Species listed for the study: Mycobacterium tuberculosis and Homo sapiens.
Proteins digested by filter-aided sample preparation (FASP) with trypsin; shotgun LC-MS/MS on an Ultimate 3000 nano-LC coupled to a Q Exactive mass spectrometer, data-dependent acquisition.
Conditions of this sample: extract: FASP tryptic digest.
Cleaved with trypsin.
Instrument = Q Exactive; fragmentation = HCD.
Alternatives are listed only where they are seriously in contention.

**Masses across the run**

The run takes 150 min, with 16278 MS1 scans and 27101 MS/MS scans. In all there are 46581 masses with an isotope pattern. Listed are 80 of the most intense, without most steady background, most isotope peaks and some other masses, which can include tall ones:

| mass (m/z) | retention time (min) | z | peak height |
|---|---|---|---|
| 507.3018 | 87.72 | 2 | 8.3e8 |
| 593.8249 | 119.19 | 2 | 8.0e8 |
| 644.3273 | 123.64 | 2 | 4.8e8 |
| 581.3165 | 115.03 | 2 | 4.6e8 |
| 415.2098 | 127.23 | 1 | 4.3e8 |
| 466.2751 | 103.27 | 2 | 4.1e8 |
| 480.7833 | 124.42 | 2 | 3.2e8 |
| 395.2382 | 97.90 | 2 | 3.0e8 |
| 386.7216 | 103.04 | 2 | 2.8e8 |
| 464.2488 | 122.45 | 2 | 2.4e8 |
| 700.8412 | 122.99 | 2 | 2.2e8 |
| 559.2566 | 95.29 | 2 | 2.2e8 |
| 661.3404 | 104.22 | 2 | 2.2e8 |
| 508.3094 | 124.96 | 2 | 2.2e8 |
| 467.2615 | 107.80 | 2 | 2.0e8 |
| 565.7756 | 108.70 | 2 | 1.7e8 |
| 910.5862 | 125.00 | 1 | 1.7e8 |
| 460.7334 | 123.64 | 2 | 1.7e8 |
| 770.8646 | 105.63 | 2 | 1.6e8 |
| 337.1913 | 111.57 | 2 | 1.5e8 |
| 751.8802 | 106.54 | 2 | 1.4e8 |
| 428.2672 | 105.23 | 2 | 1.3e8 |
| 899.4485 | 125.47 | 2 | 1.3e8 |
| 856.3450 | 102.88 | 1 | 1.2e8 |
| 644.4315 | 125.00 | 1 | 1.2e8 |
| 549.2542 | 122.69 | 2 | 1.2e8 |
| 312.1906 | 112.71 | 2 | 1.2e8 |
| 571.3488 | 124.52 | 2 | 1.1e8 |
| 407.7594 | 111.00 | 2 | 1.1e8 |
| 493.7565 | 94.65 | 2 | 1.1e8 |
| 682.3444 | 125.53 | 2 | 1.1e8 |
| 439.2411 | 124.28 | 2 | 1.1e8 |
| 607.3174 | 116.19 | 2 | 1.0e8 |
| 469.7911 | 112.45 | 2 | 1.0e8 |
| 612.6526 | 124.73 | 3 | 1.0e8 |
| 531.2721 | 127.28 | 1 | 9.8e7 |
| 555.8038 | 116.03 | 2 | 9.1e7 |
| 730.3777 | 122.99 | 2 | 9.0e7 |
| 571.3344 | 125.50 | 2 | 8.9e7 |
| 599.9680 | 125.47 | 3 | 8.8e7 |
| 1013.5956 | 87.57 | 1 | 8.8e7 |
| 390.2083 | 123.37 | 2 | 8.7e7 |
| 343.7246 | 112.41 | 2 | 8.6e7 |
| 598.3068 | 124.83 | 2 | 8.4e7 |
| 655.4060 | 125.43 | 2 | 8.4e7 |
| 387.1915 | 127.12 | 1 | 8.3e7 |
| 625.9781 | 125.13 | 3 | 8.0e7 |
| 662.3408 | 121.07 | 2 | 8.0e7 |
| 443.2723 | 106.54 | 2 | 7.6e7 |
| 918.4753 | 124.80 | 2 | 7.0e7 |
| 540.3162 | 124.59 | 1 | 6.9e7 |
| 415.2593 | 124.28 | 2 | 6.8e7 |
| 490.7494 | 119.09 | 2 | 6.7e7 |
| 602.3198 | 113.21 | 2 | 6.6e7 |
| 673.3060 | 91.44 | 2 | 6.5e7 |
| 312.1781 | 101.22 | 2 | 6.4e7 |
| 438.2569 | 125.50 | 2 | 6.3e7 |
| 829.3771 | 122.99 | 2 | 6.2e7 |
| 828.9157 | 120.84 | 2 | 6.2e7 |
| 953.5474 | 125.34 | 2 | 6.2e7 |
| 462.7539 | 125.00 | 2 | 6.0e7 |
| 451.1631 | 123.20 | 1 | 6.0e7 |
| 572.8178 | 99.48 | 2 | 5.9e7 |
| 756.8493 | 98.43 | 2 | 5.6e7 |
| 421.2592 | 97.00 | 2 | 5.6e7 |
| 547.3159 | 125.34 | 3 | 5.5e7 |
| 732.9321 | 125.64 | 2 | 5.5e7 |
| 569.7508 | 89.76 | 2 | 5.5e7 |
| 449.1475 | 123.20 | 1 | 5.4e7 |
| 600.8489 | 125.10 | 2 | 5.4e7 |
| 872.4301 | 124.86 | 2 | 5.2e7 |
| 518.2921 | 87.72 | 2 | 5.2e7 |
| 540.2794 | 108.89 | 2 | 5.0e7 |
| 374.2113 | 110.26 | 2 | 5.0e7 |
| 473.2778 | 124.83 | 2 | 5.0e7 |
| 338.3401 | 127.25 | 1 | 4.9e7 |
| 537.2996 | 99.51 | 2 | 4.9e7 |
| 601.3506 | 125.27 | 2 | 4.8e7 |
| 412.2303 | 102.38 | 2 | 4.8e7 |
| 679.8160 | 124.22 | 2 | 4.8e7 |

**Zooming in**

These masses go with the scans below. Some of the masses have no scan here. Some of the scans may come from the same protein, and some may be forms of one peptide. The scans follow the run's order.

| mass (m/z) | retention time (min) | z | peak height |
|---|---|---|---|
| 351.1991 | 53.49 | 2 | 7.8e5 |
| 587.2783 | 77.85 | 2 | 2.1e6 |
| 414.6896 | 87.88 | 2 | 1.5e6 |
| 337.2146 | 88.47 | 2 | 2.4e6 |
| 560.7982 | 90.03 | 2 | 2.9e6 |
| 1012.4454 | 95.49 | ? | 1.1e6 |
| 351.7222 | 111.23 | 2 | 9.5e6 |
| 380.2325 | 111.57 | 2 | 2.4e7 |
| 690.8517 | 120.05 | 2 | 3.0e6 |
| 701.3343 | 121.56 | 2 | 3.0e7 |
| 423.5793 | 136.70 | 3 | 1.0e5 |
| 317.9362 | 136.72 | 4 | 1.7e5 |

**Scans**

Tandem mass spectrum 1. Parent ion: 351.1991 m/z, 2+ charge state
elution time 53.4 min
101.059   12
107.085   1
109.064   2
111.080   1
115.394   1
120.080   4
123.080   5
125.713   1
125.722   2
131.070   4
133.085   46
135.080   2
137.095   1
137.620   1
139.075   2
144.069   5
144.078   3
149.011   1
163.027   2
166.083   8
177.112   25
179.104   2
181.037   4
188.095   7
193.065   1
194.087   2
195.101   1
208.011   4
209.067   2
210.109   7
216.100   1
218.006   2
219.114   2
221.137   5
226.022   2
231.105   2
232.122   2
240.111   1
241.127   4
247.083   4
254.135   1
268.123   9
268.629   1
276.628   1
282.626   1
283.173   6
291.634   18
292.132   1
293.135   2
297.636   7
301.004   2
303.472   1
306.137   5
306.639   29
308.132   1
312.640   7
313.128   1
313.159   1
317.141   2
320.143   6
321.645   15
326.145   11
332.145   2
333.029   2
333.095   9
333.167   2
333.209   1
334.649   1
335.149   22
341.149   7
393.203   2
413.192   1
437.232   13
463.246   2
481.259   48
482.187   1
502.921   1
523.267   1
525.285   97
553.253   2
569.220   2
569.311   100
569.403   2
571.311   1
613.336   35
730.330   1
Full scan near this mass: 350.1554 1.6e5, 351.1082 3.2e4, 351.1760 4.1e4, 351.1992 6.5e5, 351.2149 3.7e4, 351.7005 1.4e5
Ranking: no confident match

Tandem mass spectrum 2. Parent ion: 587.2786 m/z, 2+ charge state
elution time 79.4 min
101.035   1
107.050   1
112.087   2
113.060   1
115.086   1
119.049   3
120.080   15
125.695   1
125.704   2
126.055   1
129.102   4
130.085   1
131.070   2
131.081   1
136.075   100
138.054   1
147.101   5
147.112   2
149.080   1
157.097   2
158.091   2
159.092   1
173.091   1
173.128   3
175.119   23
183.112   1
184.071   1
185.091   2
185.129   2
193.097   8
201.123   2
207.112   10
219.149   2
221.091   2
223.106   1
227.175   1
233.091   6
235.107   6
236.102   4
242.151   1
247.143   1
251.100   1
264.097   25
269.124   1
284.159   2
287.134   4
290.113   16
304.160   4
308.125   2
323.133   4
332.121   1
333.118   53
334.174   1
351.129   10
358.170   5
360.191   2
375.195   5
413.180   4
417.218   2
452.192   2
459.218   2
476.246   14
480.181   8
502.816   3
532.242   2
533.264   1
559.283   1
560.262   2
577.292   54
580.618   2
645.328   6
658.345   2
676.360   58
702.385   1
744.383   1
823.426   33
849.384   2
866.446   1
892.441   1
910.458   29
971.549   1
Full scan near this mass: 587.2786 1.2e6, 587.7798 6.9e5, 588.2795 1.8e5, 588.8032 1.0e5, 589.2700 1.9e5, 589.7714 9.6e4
Ranking:
* (carb)-GYSFVTTAER [90%]
Source protein: Actin, alpha skeletal muscle (ACTA1, P68133) (or a close relative)
Fragment assignments: 101.035 -> b1; 112.087 -> imm(R-17); 120.080 -> imm(F); 136.075 -> imm(Y); 158.091 -> y1-17; 173.091 -> TA internal; 173.128 -> VT-28 internal; 175.119 -> y1; 183.112 -> VT-18 internal; 201.123 -> VT internal; 207.112 -> SF-28 internal; 219.149 -> FV-28 internal; 223.106 -> YS-28 internal; 233.091 -> YS-18 internal; 235.107 -> SF internal; 236.102 -> a2; 247.143 -> FV internal; 251.100 -> YS internal; 264.097 -> b2; 287.134 -> y2-17; 304.160 -> y2; 323.133 -> a3; 333.118 -> b3-18; 334.174 -> SFV internal; 351.129 -> b3; 358.170 -> y3-17; 375.195 -> y3; 459.218 -> y4-17; 476.246 -> y4; 480.181 -> b4-18; 559.283 -> y5-18; 560.262 -> y5-17; 577.292 -> y5; 658.345 -> y6-18; 676.360 -> y6; 823.426 -> y7; 892.441 -> y8-18; 910.458 -> y8

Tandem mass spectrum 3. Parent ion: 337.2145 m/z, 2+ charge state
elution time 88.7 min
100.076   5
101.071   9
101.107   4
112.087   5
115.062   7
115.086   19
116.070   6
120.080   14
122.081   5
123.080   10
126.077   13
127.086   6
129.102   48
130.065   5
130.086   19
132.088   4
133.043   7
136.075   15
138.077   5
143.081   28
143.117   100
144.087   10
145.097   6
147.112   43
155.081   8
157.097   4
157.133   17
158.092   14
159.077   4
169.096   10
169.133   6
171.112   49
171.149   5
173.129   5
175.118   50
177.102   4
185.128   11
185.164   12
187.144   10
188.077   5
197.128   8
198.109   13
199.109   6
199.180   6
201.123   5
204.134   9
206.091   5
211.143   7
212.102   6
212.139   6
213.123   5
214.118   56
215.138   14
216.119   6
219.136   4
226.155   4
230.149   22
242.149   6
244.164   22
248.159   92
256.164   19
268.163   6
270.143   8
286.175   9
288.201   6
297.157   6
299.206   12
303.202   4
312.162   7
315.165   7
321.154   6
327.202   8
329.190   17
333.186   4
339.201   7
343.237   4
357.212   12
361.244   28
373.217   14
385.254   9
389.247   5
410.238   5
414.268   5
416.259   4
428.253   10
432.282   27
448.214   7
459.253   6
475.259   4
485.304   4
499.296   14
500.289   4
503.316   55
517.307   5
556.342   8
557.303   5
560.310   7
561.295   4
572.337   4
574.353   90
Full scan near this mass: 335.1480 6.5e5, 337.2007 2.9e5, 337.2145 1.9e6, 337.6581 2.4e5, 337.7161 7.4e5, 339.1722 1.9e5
Ranking:
* VAAALTK [98%]
Source protein: Hemoglobin subunit alpha (HBA, P01966, Bos taurus) (or a close relative), a common contaminant
Fragment assignments: 101.107 -> imm(K); 115.086 -> AA-28 internal; 129.102 -> y1-18; 130.086 -> y1-17; 143.081 -> AA internal; 143.117 -> a2; 147.112 -> y1; 157.133 -> AL-28 internal; 171.112 -> b2; 185.128 -> AL internal; 187.144 -> LT-28 internal; 197.128 -> LT-18 internal; 214.118 -> AAA internal; 215.138 -> LT internal; 230.149 -> y2-18; 242.149 -> b3; 248.159 -> y2; 256.164 -> AAL internal; 268.163 -> ALT-18 internal; 286.175 -> ALT internal; 327.202 -> AAAL internal; 357.212 -> AALT internal; 361.244 -> y3; 414.268 -> y4-18; 432.282 -> y4; 485.304 -> y5-18; 503.316 -> y5; 556.342 -> y6-18; 574.353 -> y6

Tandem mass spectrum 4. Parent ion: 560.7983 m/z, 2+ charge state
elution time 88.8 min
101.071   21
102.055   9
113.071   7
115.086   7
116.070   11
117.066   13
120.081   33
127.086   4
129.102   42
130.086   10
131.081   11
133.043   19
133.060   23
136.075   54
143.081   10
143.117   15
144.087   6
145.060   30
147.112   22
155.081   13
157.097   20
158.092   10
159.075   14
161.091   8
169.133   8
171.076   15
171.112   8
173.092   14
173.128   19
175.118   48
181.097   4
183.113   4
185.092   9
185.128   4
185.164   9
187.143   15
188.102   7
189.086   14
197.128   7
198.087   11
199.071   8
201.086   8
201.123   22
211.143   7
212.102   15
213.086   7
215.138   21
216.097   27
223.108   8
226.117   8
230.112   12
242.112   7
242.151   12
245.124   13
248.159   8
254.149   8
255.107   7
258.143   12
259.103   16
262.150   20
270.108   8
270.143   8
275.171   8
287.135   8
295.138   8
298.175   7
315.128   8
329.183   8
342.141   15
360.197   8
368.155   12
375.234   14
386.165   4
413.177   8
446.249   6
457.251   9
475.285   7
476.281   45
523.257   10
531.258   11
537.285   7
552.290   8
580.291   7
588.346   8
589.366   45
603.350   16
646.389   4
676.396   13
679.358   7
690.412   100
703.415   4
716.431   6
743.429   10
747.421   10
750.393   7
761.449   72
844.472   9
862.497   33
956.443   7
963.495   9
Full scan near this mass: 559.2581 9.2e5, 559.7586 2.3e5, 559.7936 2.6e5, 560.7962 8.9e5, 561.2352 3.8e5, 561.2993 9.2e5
Ranking:
* SGNTATLTISR [99%]
Source protein: Immunoglobulin lambda variable 3-9 (IGLV3-9, A0A075B6K5) (or a close relative)
Fragment assignments: 117.066 -> a2; 145.060 -> b2; 158.092 -> y1-17; 175.118 -> y1; 245.124 -> y2-17; 259.103 -> b3; 262.150 -> y2; 287.135 -> NTA internal; 342.141 -> b4-18; 375.234 -> y3; 413.177 -> b5-18; 476.281 -> y4; 552.290 -> prec-17^2; 589.366 -> y5; 690.412 -> y6; 761.449 -> y7; 862.497 -> y8

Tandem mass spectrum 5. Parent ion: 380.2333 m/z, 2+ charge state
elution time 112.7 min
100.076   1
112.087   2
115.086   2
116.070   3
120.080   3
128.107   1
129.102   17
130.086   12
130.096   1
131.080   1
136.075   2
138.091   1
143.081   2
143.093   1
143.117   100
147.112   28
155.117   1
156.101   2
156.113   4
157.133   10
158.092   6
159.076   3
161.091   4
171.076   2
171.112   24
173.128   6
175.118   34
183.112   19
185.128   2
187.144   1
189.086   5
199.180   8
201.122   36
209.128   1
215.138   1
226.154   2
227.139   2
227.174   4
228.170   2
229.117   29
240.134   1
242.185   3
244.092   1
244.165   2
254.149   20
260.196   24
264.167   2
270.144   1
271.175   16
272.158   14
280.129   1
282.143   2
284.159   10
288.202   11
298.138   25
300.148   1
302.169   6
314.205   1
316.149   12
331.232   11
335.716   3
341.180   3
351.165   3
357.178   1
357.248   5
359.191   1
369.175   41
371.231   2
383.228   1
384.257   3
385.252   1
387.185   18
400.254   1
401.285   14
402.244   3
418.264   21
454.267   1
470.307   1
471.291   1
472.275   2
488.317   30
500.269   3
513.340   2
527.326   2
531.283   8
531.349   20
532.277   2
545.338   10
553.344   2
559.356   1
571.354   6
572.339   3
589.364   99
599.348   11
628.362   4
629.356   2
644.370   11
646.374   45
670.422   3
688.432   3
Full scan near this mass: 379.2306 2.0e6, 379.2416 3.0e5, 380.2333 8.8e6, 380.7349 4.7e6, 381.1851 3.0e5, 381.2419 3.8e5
Ranking:
* IDLSAIK [90%]
Source protein: Myosin light chain 1/3, skeletal muscle isoform (MYL1, P05976) (or a close relative)
Fragment assignments: 129.102 -> y1-18; 130.086 -> y1-17; 147.112 -> y1; 201.122 -> a2; 229.117 -> b2; 242.185 -> y2-18; 254.149 -> LSA-18 internal; 260.196 -> y2; 272.158 -> LSA internal; 298.138 -> DLS-18 internal; 314.205 -> a3; 316.149 -> DLS internal; 331.232 -> y3; 371.231 -> prec-18^2; 387.185 -> DLSA internal; 400.254 -> y4-18; 418.264 -> y4; 472.275 -> a5; 500.269 -> b5; 513.340 -> y5-18; 531.349 -> y5; 628.362 -> y6-18; 646.374 -> y6

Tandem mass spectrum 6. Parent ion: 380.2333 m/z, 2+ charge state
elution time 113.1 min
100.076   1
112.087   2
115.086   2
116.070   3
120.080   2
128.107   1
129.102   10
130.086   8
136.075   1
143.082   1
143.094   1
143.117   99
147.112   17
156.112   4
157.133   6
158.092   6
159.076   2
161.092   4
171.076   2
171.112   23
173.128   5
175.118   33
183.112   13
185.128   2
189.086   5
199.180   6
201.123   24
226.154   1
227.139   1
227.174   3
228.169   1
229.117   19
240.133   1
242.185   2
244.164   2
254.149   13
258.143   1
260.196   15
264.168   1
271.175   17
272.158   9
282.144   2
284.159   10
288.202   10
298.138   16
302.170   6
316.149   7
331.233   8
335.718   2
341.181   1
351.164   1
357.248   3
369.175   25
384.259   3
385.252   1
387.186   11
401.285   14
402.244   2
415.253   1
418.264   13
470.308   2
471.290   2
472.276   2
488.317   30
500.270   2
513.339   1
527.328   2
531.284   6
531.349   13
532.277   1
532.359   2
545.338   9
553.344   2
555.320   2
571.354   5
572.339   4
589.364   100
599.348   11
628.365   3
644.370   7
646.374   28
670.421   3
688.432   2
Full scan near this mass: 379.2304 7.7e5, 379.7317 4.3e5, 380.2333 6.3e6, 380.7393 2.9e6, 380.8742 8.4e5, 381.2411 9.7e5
The same precursor as scan 5 and at about the same time. The peaks in common include that scan's b2, b5, y1, y2, y3, y4, y5 and y6.
Ranking:
* IDLSAIK [90%]
Source protein: Myosin light chain 1/3, skeletal muscle isoform (MYL1, P05976) (or a close relative)
Fragment assignments: 129.102 -> y1-18; 130.086 -> y1-17; 147.112 -> y1; 201.123 -> a2; 229.117 -> b2; 242.185 -> y2-18; 254.149 -> LSA-18 internal; 260.196 -> y2; 272.158 -> LSA internal; 298.138 -> DLS-18 internal; 316.149 -> DLS internal; 331.233 -> y3; 387.186 -> DLSA internal; 418.264 -> y4; 472.276 -> a5; 500.270 -> b5; 513.339 -> y5-18; 531.349 -> y5; 628.365 -> y6-18; 646.374 -> y6

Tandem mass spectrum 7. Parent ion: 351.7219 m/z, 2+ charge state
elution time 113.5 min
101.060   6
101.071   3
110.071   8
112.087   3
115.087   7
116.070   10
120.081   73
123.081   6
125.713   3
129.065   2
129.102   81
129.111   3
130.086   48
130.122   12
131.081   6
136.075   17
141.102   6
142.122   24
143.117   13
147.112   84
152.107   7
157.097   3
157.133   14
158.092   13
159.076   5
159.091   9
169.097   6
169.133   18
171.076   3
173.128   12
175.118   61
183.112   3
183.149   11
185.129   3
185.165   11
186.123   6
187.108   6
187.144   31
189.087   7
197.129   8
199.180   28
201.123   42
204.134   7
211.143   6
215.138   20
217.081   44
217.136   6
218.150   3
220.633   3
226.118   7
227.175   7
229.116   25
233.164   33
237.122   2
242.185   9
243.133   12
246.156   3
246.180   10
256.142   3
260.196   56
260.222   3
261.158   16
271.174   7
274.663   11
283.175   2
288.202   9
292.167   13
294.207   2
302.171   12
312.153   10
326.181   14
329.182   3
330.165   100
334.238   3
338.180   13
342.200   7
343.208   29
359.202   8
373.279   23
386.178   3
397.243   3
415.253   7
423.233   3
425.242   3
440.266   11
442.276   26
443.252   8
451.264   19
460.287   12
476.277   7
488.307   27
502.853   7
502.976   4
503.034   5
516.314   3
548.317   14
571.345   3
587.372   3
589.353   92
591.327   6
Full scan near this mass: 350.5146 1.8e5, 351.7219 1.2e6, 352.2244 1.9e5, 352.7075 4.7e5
Ranking:
* LSLLSGL [35%]
* LSILSGL [35%]
* something else [30%]
The sequence fits with Ile and with Leu.
Source protein: Phospholipid-transporting ATPase ABCA7 (ABCA7, Q8IZY2) (or a close relative), if the peptide is right
Fragment assignments under the best match: 173.128 -> a2; 183.112 -> b2-18; 201.123 -> b2; 343.208 -> prec-17^2; 571.345 -> b6; 589.353 -> y6

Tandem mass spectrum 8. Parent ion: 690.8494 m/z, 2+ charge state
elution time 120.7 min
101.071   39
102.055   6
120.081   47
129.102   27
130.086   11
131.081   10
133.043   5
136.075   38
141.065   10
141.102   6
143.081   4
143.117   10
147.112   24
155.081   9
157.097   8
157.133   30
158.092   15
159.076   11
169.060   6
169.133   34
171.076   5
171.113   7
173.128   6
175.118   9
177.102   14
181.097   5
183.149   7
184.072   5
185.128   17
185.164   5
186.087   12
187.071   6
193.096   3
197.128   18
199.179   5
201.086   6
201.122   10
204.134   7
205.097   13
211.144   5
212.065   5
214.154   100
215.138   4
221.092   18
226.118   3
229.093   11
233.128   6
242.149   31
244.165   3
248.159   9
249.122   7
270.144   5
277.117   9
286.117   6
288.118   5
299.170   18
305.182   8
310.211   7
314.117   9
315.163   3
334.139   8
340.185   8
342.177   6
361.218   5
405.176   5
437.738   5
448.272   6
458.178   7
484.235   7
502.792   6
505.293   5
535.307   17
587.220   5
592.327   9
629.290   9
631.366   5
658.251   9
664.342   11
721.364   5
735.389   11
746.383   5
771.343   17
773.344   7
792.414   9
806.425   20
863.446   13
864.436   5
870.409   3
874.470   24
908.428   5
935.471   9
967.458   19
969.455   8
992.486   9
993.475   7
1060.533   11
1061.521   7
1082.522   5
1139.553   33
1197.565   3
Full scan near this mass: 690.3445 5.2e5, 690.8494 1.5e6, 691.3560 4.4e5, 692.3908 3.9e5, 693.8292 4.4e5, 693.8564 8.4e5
Ranking:
* (cam)-ALGFEAAESSLTK [60%]
* something else [40%]
Source protein: BPI fold-containing family B member 1 (BPIFB1, Q8TDL5), if the peptide is right
Fragment assignments: 101.071 -> a1; 102.055 -> imm(E); 120.081 -> imm(F); 129.102 -> y1-18; 130.086 -> y1-17; 147.112 -> y1; 214.154 -> a2; 242.149 -> b2; 248.159 -> y2; 288.118 -> AES internal; 299.170 -> b3; 334.139 -> GFE internal; 405.176 -> GFEA internal; 448.272 -> y4; 535.307 -> y5; 664.342 -> y6; 735.389 -> y7; 806.425 -> y8; 935.471 -> y9; 1082.522 -> y10; 1139.553 -> y11

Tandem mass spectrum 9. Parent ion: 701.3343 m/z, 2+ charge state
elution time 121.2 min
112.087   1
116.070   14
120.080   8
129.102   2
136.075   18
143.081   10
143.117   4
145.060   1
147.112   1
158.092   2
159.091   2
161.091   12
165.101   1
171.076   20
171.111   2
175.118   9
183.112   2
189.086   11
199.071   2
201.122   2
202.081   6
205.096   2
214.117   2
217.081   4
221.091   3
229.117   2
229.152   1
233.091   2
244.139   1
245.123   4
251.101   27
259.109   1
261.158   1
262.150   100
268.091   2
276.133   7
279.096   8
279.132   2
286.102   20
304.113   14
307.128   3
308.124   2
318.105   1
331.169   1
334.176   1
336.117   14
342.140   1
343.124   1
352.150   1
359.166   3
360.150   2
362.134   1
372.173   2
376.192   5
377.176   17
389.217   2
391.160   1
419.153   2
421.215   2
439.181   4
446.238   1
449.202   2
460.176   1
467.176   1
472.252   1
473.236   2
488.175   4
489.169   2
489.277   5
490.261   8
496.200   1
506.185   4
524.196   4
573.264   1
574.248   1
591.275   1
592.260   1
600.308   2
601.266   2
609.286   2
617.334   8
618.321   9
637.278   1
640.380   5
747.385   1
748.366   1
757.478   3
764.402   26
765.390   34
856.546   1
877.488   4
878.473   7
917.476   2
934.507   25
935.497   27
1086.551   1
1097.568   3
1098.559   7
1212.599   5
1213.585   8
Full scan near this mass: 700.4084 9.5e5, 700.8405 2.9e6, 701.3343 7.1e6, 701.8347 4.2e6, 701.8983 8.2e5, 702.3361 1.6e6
Ranking:
* STDYGIFQIN(deam)SR [99%]
Source protein: Lysozyme C (LYZ, P61626)
Fragment assignments: 112.087 -> imm(R-17); 120.080 -> imm(F); 136.075 -> imm(Y); 143.117 -> GI-28 internal; 158.092 -> y1-17; 161.091 -> a2; 171.076 -> b2-18; 171.111 -> GI internal; 175.118 -> y1; 189.086 -> b2; 199.071 -> TD-18 internal; 201.122 -> IN(deam)-28 internal; 217.081 -> TD internal; 221.091 -> YG internal; 229.117 -> IN(deam) internal; 244.139 -> y2-18; 245.123 -> y2-17; 251.101 -> DY-28 internal; 261.158 -> IF internal; 262.150 -> y2; 276.133 -> FQ internal; 279.096 -> DY internal; 286.102 -> b3-18; 304.113 -> b3; 334.176 -> YGI internal; 336.117 -> DYG internal; 359.166 -> y3-18; 360.150 -> y3-17; 377.176 -> y3; 389.217 -> IFQ internal; 439.181 -> a4; 446.238 -> GIFQ internal; 449.202 -> DYGI internal; 467.176 -> b4; 472.252 -> y4-18; 473.236 -> y4-17; 490.261 -> y4; 496.200 -> a5; 506.185 -> b5-18; 524.196 -> b5; 600.308 -> y5-18; 609.286 -> a6; 618.321 -> y5; 637.278 -> b6; 747.385 -> y6-18; 748.366 -> y6-17; 765.390 -> y6; 878.473 -> y7; 917.476 -> y8-18; 935.497 -> y8; 1098.559 -> y9; 1213.585 -> y10

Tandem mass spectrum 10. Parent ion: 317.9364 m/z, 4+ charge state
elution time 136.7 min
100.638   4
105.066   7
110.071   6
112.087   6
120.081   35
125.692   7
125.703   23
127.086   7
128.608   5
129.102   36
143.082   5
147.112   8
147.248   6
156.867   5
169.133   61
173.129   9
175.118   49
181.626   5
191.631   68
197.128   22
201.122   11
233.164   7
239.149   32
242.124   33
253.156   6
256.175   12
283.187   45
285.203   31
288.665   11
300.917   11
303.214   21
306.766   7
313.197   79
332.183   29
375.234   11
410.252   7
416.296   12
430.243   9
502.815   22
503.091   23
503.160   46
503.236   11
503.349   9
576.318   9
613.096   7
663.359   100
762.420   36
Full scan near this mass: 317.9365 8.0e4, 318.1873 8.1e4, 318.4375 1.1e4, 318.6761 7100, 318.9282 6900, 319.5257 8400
Ranking:
* VRGPPVSC(cam)IKR [99%]
Source protein: Lactotransferrin (LTF, P02788)
Fragment assignments: 112.087 -> imm(R-17); 120.081 -> b2-17^2; 169.133 -> PV-28 internal; 175.118 -> y1; 197.128 -> PV internal; 239.149 -> b2-17; 256.175 -> b2; 285.203 -> a3; 288.665 -> y4^2; 303.214 -> y2; 313.197 -> b3; 332.183 -> y5^2; 410.252 -> b4; 416.296 -> y3; 430.243 -> y7^2; 663.359 -> y5; 762.420 -> y6

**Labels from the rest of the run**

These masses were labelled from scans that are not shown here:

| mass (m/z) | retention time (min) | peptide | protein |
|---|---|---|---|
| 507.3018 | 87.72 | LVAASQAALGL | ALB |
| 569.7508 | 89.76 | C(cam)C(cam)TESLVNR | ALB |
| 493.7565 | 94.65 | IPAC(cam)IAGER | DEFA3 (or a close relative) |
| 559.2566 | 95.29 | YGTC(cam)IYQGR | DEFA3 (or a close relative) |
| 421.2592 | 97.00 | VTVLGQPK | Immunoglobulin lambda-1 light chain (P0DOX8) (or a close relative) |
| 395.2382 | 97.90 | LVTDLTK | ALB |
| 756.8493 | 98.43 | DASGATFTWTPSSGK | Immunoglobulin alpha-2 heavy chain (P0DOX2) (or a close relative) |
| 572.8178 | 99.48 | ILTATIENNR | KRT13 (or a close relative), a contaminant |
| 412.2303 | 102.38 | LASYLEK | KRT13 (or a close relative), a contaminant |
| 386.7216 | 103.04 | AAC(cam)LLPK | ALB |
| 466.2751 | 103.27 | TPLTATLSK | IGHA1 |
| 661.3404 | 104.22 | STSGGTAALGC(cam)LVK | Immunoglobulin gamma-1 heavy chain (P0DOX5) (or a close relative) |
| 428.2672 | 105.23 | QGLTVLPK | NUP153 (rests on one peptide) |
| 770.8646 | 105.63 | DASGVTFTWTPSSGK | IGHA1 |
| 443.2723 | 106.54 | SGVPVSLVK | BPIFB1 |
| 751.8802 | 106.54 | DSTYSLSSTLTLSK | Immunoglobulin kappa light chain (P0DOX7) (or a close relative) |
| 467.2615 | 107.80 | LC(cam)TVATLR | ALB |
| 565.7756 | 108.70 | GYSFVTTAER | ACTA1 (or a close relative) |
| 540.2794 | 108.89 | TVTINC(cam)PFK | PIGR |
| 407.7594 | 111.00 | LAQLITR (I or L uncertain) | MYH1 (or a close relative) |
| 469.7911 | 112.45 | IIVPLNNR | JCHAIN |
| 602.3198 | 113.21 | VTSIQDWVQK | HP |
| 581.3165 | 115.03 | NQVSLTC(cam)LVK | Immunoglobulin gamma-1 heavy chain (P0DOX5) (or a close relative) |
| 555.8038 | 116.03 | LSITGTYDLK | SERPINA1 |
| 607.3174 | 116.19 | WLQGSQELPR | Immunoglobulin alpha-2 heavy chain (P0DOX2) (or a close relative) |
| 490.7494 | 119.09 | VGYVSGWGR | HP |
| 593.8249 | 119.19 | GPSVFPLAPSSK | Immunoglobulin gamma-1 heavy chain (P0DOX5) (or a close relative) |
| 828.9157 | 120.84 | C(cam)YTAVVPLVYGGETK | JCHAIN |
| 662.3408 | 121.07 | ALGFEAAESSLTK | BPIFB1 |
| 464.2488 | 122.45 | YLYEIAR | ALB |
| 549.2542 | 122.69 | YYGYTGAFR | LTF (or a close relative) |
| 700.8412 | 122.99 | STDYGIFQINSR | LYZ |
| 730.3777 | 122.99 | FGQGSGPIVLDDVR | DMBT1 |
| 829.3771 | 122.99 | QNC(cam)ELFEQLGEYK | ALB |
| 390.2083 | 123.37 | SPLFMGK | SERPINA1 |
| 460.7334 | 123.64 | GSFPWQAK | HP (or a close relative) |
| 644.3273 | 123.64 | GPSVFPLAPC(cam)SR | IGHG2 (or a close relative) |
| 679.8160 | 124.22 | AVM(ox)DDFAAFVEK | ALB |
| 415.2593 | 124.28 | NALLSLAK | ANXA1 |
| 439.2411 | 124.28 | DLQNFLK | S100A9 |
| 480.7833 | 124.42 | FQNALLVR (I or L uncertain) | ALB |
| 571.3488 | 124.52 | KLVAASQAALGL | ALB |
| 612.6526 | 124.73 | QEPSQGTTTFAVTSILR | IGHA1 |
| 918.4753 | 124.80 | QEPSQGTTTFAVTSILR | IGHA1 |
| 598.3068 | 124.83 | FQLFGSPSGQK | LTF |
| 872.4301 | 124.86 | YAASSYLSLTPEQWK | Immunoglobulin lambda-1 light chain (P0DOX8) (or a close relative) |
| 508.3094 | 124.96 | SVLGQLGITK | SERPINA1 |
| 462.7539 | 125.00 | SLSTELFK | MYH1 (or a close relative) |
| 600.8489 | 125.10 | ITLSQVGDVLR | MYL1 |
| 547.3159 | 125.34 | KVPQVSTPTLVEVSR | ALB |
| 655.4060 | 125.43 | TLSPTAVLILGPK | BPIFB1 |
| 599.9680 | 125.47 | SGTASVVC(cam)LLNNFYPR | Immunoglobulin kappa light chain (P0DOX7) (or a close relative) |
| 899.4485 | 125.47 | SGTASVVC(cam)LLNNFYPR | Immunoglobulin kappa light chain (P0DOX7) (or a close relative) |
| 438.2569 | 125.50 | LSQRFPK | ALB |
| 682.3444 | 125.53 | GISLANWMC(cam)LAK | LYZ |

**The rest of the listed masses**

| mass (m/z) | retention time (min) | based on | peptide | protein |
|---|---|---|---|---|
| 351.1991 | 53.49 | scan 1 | not assigned | - |
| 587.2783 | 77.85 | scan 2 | (carb)-GYSFVTTAER | ACTA1 (or a close relative) |
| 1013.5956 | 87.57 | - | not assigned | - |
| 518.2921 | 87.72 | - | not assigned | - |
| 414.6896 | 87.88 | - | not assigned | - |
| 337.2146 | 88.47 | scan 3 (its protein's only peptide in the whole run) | VAAALTK | HBA of Bos taurus (or a close relative), a contaminant (rests on one peptide) |
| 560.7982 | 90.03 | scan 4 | SGNTATLTISR | IGLV3-9 (or a close relative) |
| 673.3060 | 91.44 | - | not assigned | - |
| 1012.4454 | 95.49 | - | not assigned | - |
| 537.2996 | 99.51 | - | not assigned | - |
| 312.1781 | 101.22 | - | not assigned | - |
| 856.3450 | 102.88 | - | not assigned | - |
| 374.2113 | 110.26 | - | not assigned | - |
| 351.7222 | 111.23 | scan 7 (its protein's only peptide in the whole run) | LSLLSGL (only a guess) | ABCA7 (or a close relative), if the peptide is right (rests on one peptide) |
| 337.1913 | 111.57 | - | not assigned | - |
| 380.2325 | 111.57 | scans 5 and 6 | IDLSAIK | MYL1 (or a close relative) |
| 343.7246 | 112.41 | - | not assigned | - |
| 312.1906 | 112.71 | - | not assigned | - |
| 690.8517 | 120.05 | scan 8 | (cam)-ALGFEAAESSLTK (uncertain) | BPIFB1, if the peptide is right |
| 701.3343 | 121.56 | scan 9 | STDYGIFQIN(deam)SR | LYZ |
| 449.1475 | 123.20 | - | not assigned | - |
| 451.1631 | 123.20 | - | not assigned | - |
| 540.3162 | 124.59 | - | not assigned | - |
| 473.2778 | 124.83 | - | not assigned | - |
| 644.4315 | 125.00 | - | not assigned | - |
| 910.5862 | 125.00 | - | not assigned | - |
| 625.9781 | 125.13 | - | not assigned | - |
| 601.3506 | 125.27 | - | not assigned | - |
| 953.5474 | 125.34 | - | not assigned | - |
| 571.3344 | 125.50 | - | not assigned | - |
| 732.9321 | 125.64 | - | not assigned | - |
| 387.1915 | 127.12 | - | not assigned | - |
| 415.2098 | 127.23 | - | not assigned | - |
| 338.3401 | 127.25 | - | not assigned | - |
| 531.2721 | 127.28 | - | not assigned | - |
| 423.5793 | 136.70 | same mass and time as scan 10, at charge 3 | VRGPPVSC(cam)IKR | LTF |
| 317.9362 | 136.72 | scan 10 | VRGPPVSC(cam)IKR | LTF |